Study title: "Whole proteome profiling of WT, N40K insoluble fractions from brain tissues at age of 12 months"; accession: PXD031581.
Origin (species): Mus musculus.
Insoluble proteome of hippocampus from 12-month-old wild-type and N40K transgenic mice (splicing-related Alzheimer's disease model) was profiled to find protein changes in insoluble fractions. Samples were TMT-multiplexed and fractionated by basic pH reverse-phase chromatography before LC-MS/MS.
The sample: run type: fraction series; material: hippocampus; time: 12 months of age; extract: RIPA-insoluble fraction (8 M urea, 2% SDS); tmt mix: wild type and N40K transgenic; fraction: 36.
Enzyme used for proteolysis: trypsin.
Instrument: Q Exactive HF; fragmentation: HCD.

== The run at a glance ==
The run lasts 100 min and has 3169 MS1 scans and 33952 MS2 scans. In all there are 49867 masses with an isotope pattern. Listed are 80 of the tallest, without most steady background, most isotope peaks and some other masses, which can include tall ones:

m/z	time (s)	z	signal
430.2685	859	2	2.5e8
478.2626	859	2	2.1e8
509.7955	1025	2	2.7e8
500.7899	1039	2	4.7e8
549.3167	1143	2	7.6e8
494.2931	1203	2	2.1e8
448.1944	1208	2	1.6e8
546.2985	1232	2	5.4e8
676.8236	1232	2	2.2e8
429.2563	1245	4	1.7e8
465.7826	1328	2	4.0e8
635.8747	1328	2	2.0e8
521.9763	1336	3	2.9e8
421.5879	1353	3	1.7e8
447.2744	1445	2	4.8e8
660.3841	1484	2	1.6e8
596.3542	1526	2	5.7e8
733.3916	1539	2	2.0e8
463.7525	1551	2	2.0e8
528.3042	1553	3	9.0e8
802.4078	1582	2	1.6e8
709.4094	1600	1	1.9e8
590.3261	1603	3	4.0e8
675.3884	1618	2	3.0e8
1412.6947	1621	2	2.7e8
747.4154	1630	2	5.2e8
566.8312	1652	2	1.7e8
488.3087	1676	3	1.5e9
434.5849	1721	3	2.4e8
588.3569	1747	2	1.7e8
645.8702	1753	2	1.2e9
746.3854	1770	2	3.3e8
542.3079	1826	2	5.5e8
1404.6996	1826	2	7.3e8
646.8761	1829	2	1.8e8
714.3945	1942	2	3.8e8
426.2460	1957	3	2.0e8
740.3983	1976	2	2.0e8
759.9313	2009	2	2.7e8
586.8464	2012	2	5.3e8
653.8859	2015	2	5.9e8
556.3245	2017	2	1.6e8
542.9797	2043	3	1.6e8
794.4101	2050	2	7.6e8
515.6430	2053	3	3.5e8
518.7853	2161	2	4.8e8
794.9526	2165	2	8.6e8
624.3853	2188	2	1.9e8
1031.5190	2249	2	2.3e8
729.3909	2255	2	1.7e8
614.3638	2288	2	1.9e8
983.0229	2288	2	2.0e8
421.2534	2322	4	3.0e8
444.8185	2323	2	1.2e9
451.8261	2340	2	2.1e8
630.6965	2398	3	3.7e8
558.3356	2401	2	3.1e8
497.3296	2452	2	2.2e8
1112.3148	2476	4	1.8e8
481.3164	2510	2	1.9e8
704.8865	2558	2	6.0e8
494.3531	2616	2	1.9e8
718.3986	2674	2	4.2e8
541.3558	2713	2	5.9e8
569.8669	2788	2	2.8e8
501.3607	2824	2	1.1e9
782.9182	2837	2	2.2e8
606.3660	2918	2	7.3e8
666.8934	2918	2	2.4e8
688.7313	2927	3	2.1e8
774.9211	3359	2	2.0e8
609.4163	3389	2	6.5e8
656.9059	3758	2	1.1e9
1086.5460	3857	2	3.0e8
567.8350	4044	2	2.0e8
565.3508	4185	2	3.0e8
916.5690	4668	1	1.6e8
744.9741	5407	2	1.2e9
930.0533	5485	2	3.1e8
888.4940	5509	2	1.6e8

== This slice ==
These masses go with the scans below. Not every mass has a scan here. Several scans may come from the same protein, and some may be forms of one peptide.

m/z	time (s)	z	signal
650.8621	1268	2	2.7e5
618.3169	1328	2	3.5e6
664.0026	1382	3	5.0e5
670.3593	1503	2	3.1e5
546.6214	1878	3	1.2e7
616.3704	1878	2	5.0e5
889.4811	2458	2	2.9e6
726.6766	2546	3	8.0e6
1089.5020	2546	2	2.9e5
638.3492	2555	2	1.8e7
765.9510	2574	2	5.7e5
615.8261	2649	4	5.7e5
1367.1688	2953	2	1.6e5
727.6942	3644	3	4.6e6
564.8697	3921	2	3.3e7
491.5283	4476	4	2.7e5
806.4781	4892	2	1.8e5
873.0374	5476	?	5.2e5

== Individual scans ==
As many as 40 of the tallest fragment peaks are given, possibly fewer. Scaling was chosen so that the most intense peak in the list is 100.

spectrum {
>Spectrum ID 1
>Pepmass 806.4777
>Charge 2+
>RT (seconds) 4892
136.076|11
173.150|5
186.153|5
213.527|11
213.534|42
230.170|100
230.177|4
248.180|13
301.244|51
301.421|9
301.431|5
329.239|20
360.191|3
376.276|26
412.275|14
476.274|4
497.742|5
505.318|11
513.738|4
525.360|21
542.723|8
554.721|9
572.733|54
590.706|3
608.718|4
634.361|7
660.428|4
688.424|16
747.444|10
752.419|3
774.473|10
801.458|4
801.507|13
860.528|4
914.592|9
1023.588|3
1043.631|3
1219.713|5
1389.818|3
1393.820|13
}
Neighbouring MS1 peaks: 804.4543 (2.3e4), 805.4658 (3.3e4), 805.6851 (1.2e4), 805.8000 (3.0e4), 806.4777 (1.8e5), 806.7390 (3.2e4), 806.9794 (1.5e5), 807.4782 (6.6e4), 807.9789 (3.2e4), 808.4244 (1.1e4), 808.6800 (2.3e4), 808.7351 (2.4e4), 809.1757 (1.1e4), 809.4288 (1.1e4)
Candidates:
1. (+229.16)-VM(+15.99)LYLLEEK(+229.16) (confidence 99%)
From: Huntingtin-associated protein 1 (Hap1, O35668)
Assigned peaks: whole tag (230.17), a1 (301.24), y1 (376.28), b3-CH4SO (525.36), b1 (329.24), b4-CH4SO (688.42), b2-CH4SO (412.28), b5-CH4SO (801.51), y2 (505.32), Imm-Y (136.08), precursor-CH4SO²⁺ (774.47), y4 (747.44), b6-CH4SO (914.59), y3 (634.36), y8-CH4SO (1219.71), b2 (476.27), y5 (860.53), b7-CH4SO (1043.63), b4 (752.42), y6 (1023.59)

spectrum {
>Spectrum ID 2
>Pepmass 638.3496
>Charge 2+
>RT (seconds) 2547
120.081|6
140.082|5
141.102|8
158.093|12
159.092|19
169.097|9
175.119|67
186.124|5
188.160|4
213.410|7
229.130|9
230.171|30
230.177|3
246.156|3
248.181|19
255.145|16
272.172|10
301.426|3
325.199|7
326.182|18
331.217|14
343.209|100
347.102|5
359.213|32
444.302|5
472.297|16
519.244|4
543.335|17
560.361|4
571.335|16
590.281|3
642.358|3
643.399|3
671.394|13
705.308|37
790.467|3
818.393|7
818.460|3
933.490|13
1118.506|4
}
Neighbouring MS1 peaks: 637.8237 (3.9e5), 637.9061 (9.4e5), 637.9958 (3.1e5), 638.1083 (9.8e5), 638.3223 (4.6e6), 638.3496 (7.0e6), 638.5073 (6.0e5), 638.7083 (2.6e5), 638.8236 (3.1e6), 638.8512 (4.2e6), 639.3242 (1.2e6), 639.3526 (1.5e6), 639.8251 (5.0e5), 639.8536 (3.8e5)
Candidates:
1. (+229.16)-ELAQFDPAR (confidence 99%)
From: Immunoglobulin-like domain-containing receptor 2 (Ildr2, B5TVM2)
Assigned peaks: y3 (343.21), y1 (175.12), b1 (359.21), whole tag (230.17), y3-NH3 (326.18), b3 (543.34), b2 (472.30), a1 (331.22), b4 (671.39), b6 (933.49), y1-NH3 (158.09), internal-PA (169.10), y2-NH3 (229.13), internal-PA-CO (141.10), y3-H2O (325.20), Imm-F (120.08), a2 (444.30), b5 (818.46), a4 (643.40), a5 (790.47), y2 (246.16)

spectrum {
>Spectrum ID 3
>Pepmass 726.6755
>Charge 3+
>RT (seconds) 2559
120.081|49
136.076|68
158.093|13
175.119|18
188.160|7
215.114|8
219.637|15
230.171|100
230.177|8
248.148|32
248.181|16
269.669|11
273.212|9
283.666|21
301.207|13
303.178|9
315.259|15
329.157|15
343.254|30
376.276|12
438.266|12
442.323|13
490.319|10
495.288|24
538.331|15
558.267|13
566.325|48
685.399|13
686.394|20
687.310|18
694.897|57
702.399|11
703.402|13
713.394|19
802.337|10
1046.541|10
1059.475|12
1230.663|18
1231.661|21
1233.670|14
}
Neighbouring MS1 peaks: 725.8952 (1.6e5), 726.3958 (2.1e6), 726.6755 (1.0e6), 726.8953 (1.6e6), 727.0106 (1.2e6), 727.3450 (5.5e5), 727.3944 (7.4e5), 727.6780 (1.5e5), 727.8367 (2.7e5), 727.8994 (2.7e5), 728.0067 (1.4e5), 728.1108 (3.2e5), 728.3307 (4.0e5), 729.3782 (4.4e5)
Candidates:
1. (+229.16)-AHGAFYQDGSLDEYYGR (confidence 99%)
From: Immunoglobulin-like domain-containing receptor 2 (Ildr2, B5TVM2)
Assigned peaks: whole tag (230.17), Imm-Y (136.08), Imm-F (120.08), b4 (566.33), b3²⁺ (248.15), b3 (495.29), b4²⁺ (283.67), b5 (713.39), y5 (687.31), y1 (175.12), b2²⁺ (219.64), a4 (538.33), b1 (301.21), y1-NH3 (158.09), a5 (685.40), y4 (558.27), y9 (1059.48), b2 (438.27), y6 (802.34), a1 (273.21), y2-NH3 (215.11)

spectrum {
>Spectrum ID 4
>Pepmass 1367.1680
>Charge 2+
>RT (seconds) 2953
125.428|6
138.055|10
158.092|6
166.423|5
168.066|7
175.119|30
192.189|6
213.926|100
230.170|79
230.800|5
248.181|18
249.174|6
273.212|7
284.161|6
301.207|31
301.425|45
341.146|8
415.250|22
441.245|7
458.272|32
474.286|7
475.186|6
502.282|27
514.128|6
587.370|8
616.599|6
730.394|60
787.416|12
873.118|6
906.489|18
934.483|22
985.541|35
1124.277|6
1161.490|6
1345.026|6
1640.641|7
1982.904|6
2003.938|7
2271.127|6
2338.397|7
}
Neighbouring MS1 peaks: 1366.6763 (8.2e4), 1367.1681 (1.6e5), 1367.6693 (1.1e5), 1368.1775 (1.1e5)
Candidates:
1. (+229.16)-ANSLDGFAQNC(+57.02)PQDSVNVQPVSR as its M+1 isotope (confidence 65%)
2. (+229.16)-ANSLDGFAQN(+0.98)C(+57.02)PQDSVNVQPVSR (confidence 10%)
3. (+229.16)-ANSLDGFAQNC(+57.02)PQ(+0.98)DSVNVQPVSR (confidence 5%)
4. (+229.16)-ANSLDGFAQ(+0.98)NC(+57.02)PQDSVNVQPVSR (confidence 5%)
From: A-kinase anchor protein SPHKAP (Sphkap, Q6NSW3)
Assigned peaks (top candidate): whole tag (230.17), b5 (730.39), y9 (985.54), y4 (458.27), b1 (301.21), y1 (175.12), b3 (502.28), b2 (415.25), b7 (934.48), a7 (906.49), b6 (787.42), internal-PQD (341.15), a3 (474.29), y4-NH3 (441.25), a1 (273.21), internal-PVS (284.16), y1-NH3 (158.09)

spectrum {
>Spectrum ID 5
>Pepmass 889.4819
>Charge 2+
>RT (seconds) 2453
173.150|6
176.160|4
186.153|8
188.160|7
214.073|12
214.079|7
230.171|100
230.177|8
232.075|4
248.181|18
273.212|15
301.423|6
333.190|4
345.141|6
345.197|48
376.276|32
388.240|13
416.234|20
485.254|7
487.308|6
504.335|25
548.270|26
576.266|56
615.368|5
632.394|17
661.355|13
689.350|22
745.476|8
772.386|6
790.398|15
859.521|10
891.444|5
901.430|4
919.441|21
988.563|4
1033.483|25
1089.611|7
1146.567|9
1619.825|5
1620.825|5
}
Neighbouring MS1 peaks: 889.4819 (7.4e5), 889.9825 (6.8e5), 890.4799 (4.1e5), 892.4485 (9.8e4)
Candidates:
1. (+229.16)-DAC(+57.02)ITENLQQK(+229.16) (confidence 99%)
From: A-kinase anchor protein SPHKAP (Sphkap, Q6NSW3)
Assigned peaks: whole tag (230.17), b3 (576.27), b1 (345.20), y1 (376.28), a3 (548.27), y2 (504.34), b7 (1033.48), b4 (689.35), b6 (919.44), b2 (416.23), y3 (632.39), b5 (790.40), a4 (661.36), a2 (388.24), y5 (859.52), b8 (1146.57), y4 (745.48), y7 (1089.61), y2-NH3 (487.31), b5-H2O (772.39), internal-TEN (345.14), y3-NH3 (615.37), a6 (891.44), internal-AC(+57.02) (232.08), b6-H2O (901.43), y6 (988.56)

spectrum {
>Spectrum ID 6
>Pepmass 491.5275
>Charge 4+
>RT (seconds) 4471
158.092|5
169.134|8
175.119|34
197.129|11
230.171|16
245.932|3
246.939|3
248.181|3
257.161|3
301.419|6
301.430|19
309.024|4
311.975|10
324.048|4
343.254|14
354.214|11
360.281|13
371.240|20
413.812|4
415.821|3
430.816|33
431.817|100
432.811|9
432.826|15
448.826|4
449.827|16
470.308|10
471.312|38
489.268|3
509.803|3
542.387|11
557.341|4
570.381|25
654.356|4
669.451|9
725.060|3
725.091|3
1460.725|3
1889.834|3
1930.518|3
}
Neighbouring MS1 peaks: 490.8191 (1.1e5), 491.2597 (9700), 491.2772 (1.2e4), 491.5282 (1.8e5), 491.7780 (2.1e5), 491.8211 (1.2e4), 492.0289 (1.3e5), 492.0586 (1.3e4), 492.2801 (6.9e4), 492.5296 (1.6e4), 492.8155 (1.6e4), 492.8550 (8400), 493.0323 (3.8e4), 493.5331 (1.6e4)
Candidates: unidentified

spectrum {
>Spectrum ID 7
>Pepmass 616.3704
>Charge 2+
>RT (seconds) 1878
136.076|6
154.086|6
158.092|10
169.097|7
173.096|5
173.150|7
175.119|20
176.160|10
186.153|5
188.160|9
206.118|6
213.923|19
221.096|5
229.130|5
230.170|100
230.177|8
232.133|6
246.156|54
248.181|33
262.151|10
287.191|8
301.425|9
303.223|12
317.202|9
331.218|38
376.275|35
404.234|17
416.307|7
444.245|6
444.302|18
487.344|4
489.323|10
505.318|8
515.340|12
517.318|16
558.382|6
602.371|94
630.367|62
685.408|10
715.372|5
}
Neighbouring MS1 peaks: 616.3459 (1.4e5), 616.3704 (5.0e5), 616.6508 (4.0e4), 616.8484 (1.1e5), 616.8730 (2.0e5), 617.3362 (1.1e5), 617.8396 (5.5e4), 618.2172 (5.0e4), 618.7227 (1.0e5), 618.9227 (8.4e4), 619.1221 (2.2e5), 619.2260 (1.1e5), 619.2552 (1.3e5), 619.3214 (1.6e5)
Candidates:
1. (+229.16)-TIADPEK(+229.16) (confidence 98%)
From: E3 ubiquitin-protein ligase UBR2 (Ubr2, Q6WKZ8)
Assigned peaks: whole tag (230.17), y3 (602.37), b4 (630.37), b1 (331.22), y1 (376.28), b2 (444.30), b3 (515.34), a1 (303.22), y2 (505.32), a2 (416.31), a3 (487.34)

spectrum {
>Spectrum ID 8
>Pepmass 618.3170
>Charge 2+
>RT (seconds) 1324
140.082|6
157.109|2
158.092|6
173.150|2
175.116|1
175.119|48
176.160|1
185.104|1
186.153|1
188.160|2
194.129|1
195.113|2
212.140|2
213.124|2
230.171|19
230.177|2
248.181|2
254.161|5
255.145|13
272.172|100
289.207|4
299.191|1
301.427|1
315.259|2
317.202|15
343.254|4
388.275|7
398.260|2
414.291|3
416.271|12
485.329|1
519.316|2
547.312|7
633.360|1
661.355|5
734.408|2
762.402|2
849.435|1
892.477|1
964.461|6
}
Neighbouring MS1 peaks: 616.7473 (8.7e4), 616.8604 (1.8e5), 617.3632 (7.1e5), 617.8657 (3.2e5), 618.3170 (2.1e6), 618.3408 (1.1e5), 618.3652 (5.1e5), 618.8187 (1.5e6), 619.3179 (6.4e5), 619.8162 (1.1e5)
Candidates:
1. (+229.16)-SVMNTSDPR (confidence 99%)
From: Probable phospholipid-transporting ATPase IIA (Atp9a, O70228)
Assigned peaks: y2 (272.17), y1 (175.12), whole tag (230.17), b1 (317.20), y2-NH3 (255.15), b2 (416.27), a2 (388.28), b3 (547.31), y1-NH3 (158.09), b7 (964.46), b4 (661.36), y2-H2O (254.16), a1 (289.21), b5 (762.40), a3 (519.32), a5 (734.41), y1-H2O (157.11), b2-H2O (398.26), b6 (849.44), a4 (633.36)

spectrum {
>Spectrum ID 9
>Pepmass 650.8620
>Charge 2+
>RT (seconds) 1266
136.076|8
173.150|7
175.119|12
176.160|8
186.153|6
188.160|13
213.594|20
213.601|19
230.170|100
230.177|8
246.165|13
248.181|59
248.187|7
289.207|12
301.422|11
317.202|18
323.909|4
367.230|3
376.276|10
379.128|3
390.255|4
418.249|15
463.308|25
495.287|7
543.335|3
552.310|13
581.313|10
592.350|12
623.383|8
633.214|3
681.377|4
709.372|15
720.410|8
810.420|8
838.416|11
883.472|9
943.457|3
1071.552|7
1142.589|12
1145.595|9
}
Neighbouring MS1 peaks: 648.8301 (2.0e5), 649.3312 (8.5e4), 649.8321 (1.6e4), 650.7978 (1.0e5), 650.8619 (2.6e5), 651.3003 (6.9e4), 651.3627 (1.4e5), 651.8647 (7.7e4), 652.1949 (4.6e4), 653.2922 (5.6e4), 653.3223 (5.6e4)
Candidates:
1. (+229.16)-STYQESK(+229.16) (confidence 99%)
From: PDZ domain-containing protein 2 (Pdzd2, E9Q1M1)
Assigned peaks: whole tag (230.17), y2 (463.31), b1 (317.20), b2 (418.25), b4 (709.37), a1 (289.21), y3 (592.35), b5 (838.42), b3 (581.31), y1 (376.28), y5 (883.47), y4 (720.41), Imm-Y (136.08), a5 (810.42), a4 (681.38), a2 (390.26)

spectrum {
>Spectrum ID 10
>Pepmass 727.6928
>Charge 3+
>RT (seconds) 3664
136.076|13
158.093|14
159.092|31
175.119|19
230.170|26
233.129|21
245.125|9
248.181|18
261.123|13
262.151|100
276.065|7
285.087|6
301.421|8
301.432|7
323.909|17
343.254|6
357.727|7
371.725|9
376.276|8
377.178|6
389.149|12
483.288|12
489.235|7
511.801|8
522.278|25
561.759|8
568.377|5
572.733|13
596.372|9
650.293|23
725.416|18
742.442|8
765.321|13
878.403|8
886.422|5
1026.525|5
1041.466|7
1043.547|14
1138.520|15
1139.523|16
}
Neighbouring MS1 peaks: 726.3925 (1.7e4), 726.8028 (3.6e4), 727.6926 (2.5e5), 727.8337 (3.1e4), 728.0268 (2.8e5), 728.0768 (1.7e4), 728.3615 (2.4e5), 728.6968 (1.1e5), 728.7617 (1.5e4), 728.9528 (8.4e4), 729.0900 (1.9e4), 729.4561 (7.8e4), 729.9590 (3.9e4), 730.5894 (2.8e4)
Candidates:
1. (+229.16)-RNLEWDPYLDC(+57.02)LDSR (confidence 99%)
From: Immunoglobulin-like domain-containing receptor 2 (Ildr2, B5TVM2)
Assigned peaks: y2 (262.15), Imm-W (159.09), whole tag (230.17), b6²⁺ (522.28), y5 (650.29), internal-PY-CO (233.13), y1 (175.12), b4-NH3 (725.42), y9 13C (1139.52), y9 (1138.52), b6 (1043.55), y1-NH3 (158.09), y6 (765.32), Imm-Y (136.08), internal-PY (261.12), internal-LDC(+57.02) (389.15), b2-NH3 (483.29), b3-NH3 (596.37), y2-NH3 (245.13), b4²⁺ (371.73), b4 (742.44), y7 (878.40), y8 (1041.47), internal-DC(+57.02) (276.07), internal-DPYL (489.24), y3 (377.18), b6-NH3 (1026.53)

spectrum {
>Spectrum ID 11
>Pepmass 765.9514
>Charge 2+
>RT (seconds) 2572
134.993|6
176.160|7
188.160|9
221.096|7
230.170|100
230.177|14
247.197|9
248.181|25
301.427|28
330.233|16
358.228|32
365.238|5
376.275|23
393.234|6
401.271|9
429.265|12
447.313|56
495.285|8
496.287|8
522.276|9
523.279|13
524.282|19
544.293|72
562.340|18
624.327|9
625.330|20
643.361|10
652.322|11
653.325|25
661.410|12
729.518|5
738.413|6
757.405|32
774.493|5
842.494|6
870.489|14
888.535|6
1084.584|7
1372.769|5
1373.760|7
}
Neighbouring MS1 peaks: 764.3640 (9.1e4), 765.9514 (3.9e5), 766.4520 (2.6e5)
Candidates:
1. (+229.16)-QADVNLVN(+0.98)AK(+229.16) (confidence 99%)
From: D-3-phosphoglycerate dehydrogenase (Phgdh, Q61753)
Assigned peaks: whole tag (230.17), b3 (544.29), y2 (447.31), b5 (757.41), b1 (358.23), y1 (376.28), y3 (562.34), a1 (330.23), b6 (870.49), y4 (661.41), b2 (429.27), b4 (643.36), a2 (401.27), b8 (1084.58), y6 (888.54), a6 (842.49), y5 (774.49)

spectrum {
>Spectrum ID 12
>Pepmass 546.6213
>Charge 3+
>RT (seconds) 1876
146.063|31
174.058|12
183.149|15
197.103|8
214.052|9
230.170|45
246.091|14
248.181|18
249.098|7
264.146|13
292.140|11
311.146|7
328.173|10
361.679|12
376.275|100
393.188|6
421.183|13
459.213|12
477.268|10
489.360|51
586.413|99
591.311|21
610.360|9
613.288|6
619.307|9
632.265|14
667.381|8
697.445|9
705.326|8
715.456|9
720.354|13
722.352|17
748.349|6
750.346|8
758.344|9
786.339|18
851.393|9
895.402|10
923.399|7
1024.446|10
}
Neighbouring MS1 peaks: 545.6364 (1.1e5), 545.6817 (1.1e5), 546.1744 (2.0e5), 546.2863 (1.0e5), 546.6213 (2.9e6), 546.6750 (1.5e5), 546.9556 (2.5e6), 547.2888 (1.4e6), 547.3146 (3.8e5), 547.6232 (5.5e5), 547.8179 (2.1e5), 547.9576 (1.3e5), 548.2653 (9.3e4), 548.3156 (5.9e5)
Candidates:
1. (+42.01)-MMNGRPGHEPLK(+229.16) (confidence 99%)
From: NADH dehydrogenase [ubiquinone] 1 subunit C2 (Ndufc2, Q9CQ54)
Assigned peaks: y1 (376.28), y3 (586.41), y2 (489.36), whole tag (230.17), a1 (146.06), b7 (786.34), b5 (632.27), internal-MN (246.09), internal-PGHE (421.18), b1 (174.06), internal-MNGR (459.21), internal-PGH (292.14), a8 (895.40), internal-NGR (328.17), y9²⁺ (610.36), y4 (715.46), a7 (758.34), y4-H2O (697.45), y10²⁺ (667.38), b8 (923.40)

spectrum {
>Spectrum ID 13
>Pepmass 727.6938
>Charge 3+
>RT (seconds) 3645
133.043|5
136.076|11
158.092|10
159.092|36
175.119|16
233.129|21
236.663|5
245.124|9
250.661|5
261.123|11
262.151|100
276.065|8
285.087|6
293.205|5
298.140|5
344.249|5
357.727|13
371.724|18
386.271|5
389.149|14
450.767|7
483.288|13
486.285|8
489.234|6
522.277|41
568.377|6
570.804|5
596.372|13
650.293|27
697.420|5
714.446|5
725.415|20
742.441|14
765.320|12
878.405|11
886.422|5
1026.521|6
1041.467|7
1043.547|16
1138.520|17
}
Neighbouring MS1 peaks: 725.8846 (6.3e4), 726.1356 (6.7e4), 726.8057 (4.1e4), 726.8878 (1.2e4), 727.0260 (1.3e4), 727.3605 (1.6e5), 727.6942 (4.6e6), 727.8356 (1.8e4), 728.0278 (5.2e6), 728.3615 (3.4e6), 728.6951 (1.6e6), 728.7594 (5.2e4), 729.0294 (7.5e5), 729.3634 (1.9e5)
The same precursor as scan 10 and at about the same time. Recurring here: scan 10's b6²⁺, y1, y2, y5, y6, y7, y8 and y9.
Candidates:
1. (+229.16)-RNLEWDPYLDC(+57.02)LDSR (confidence 99%)
From: Immunoglobulin-like domain-containing receptor 2 (Ildr2, B5TVM2)
Assigned peaks: y2 (262.15), b6²⁺ (522.28), Imm-W (159.09), y5 (650.29), internal-PY-CO (233.13), b4-NH3 (725.42), b4²⁺ (371.72), y9 (1138.52), y1 (175.12), b6 (1043.55), b4 (742.44), internal-LDC(+57.02) (389.15), b2-NH3 (483.29), b3-NH3 (596.37), y6 (765.32), internal-PY (261.12), Imm-Y (136.08), y7 (878.41), y1-NH3 (158.09), y2-NH3 (245.12), internal-DC(+57.02) (276.07), y8 (1041.47), b6-NH3 (1026.52), internal-DPYL (489.23), b2²⁺ (250.66), b1 (386.27), a4 (714.45), b7²⁺ (570.80), Imm-C(cam) (133.04)

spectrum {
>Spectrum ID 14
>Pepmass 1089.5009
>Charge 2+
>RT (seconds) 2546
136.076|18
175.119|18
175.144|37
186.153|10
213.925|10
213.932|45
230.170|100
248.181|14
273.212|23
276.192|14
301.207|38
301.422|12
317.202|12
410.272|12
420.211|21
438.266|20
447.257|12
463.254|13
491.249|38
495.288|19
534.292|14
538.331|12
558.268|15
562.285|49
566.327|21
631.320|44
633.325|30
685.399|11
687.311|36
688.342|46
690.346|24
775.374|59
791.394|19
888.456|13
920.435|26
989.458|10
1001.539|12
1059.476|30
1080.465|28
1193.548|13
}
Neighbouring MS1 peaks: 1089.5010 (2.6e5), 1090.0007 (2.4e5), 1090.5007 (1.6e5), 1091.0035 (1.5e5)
The same neutral mass as scan 3, at another charge and at about the same time. Shared peaks include that scan's b1, b2, b3, b4, y1, y4, y5 and y9.
Candidates:
1. (+229.16)-AHGAFYQDGSLDEYYGR (confidence 90%)
From: Immunoglobulin-like domain-containing receptor 2 (Ildr2, B5TVM2)
Assigned peaks: whole tag (230.17), b1 (301.21), y5 (687.31), y9 (1059.48), a1 (273.21), b4 (566.33), b2 (438.27), b3 (495.29), Imm-Y (136.08), y1 (175.12), y4 (558.27), a4 (538.33), a2 (410.27)

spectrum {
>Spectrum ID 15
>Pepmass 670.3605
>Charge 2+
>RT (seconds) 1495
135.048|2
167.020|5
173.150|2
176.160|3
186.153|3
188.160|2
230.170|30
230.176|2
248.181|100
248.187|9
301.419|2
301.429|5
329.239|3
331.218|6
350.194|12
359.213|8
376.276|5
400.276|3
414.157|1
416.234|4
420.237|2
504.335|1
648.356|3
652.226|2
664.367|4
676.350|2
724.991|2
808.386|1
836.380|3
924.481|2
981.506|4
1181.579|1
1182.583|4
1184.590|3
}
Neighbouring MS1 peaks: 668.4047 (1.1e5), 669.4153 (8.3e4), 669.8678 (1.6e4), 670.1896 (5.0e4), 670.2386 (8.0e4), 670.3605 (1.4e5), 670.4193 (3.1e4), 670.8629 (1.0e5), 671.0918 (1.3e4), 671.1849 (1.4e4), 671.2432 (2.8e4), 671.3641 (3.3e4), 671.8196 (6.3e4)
Candidates:
1. (+229.16)-EGPYC(+57.02)QK(+229.16) (confidence 99%)
From: E3 ubiquitin-protein ligase UBR2 (Ubr2, Q6WKZ8)
Assigned peaks: whole tag (230.17), b1 (359.21), a1 (331.22), y1 (376.28), b2 (416.23), y3 (664.37), y6 (981.51), a4 (648.36), b5 (836.38), y5 (924.48), b4 (676.35), y2 (504.34), a5 (808.39)

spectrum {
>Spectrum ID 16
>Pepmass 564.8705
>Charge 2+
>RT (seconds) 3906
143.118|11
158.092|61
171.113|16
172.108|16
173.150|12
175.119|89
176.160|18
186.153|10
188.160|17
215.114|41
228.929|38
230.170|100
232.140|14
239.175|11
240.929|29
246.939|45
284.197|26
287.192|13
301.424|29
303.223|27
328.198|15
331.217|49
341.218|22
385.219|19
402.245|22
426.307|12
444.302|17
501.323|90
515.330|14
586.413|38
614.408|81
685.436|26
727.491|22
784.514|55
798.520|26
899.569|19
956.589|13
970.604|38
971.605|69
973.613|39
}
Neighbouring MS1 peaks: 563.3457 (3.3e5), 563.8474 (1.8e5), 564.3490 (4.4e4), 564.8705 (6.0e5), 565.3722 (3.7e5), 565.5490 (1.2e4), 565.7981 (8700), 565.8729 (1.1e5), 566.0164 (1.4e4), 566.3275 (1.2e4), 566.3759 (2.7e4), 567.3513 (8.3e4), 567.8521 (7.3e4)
Candidates:
1. (+229.16)-TLGIIGLGR (confidence 75%)
2. (+229.16)-TLGILGLGR (confidence 25%)
From: D-3-phosphoglycerate dehydrogenase (Phgdh, Q61753) (or a close relative)
Assigned peaks (top candidate): whole tag (230.17), b3 (501.32), y1 (175.12), b4 (614.41), y1-NH3 (158.09), b6 (784.51), b1 (331.22), y2-NH3 (215.11), a4 (586.41), a1 (303.22), y7 (685.44), y8 (798.52), internal-LGI (284.20), y4 (402.25), internal-GIIG (341.22), b5 (727.49), y4-NH3 (385.22), b2 (444.30), internal-LG (171.11), y3-NH3 (328.20), y2 (232.14), y5 (515.33), internal-LG-CO (143.12)

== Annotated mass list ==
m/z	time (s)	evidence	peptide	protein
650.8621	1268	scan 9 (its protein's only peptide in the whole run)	(+229.16)-STYQESK(+229.16)	Pdzd2 (rests on one peptide)
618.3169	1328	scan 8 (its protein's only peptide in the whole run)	(+229.16)-SVMNTSDPR	Atp9a (rests on one peptide)
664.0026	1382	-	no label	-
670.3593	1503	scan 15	(+229.16)-EGPYC(+57.02)QK(+229.16)	Ubr2
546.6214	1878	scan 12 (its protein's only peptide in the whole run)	(+42.01)-MMNGRPGHEPLK(+229.16)	Ndufc2 (rests on one peptide)
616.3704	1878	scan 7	(+229.16)-TIADPEK(+229.16)	Ubr2
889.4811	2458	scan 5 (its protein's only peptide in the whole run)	(+229.16)-DAC(+57.02)ITENLQQK(+229.16)	Sphkap (rests on one peptide)
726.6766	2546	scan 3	(+229.16)-AHGAFYQDGSLDEYYGR	Ildr2
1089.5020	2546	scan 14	(+229.16)-AHGAFYQDGSLDEYYGR	Ildr2
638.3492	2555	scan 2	(+229.16)-ELAQFDPAR	Ildr2
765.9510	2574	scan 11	(+229.16)-QADVNLVN(+0.98)AK(+229.16)	Phgdh
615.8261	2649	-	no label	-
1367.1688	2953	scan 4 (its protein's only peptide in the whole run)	(+229.16)-ANSLDGFAQNC(+57.02)PQDSVNVQPVSR as its M+1 isotope (uncertain)	Sphkap (rests on one peptide)
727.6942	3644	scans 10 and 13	(+229.16)-RNLEWDPYLDC(+57.02)LDSR	Ildr2
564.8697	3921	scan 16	(+229.16)-TLGIIGLGR (I or L uncertain)	Phgdh (or a close relative)
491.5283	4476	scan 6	no label	-
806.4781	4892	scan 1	(+229.16)-VM(+15.99)LYLLEEK(+229.16)	Hap1
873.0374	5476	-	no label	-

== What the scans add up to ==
- Scans 2, 3, 10, 13 and 14: 3 peptides of Immunoglobulin-like domain-containing receptor 2 (Ildr2, B5TVM2). These scans cover residues 98-112, 333-341 and 478-494 of its 661 residues.
- Scans 4 and 5: 2 peptides of A-kinase anchor protein SPHKAP (Sphkap, Q6NSW3). These scans cover residues 91-101 and 1242-1264 of its 1687 residues.
- Scans 7 and 15: 2 peptides of E3 ubiquitin-protein ligase UBR2 (Ubr2, Q6WKZ8). These scans cover residues 159-165 and 1143-1149 of its 1755 residues.
- Scans 11 and 16: 2 peptides of D-3-phosphoglycerate dehydrogenase (Phgdh, Q61753). These scans cover residues 147-155 and 385-394 of its 533 residues. 1 of the peptides could also come from a close relative.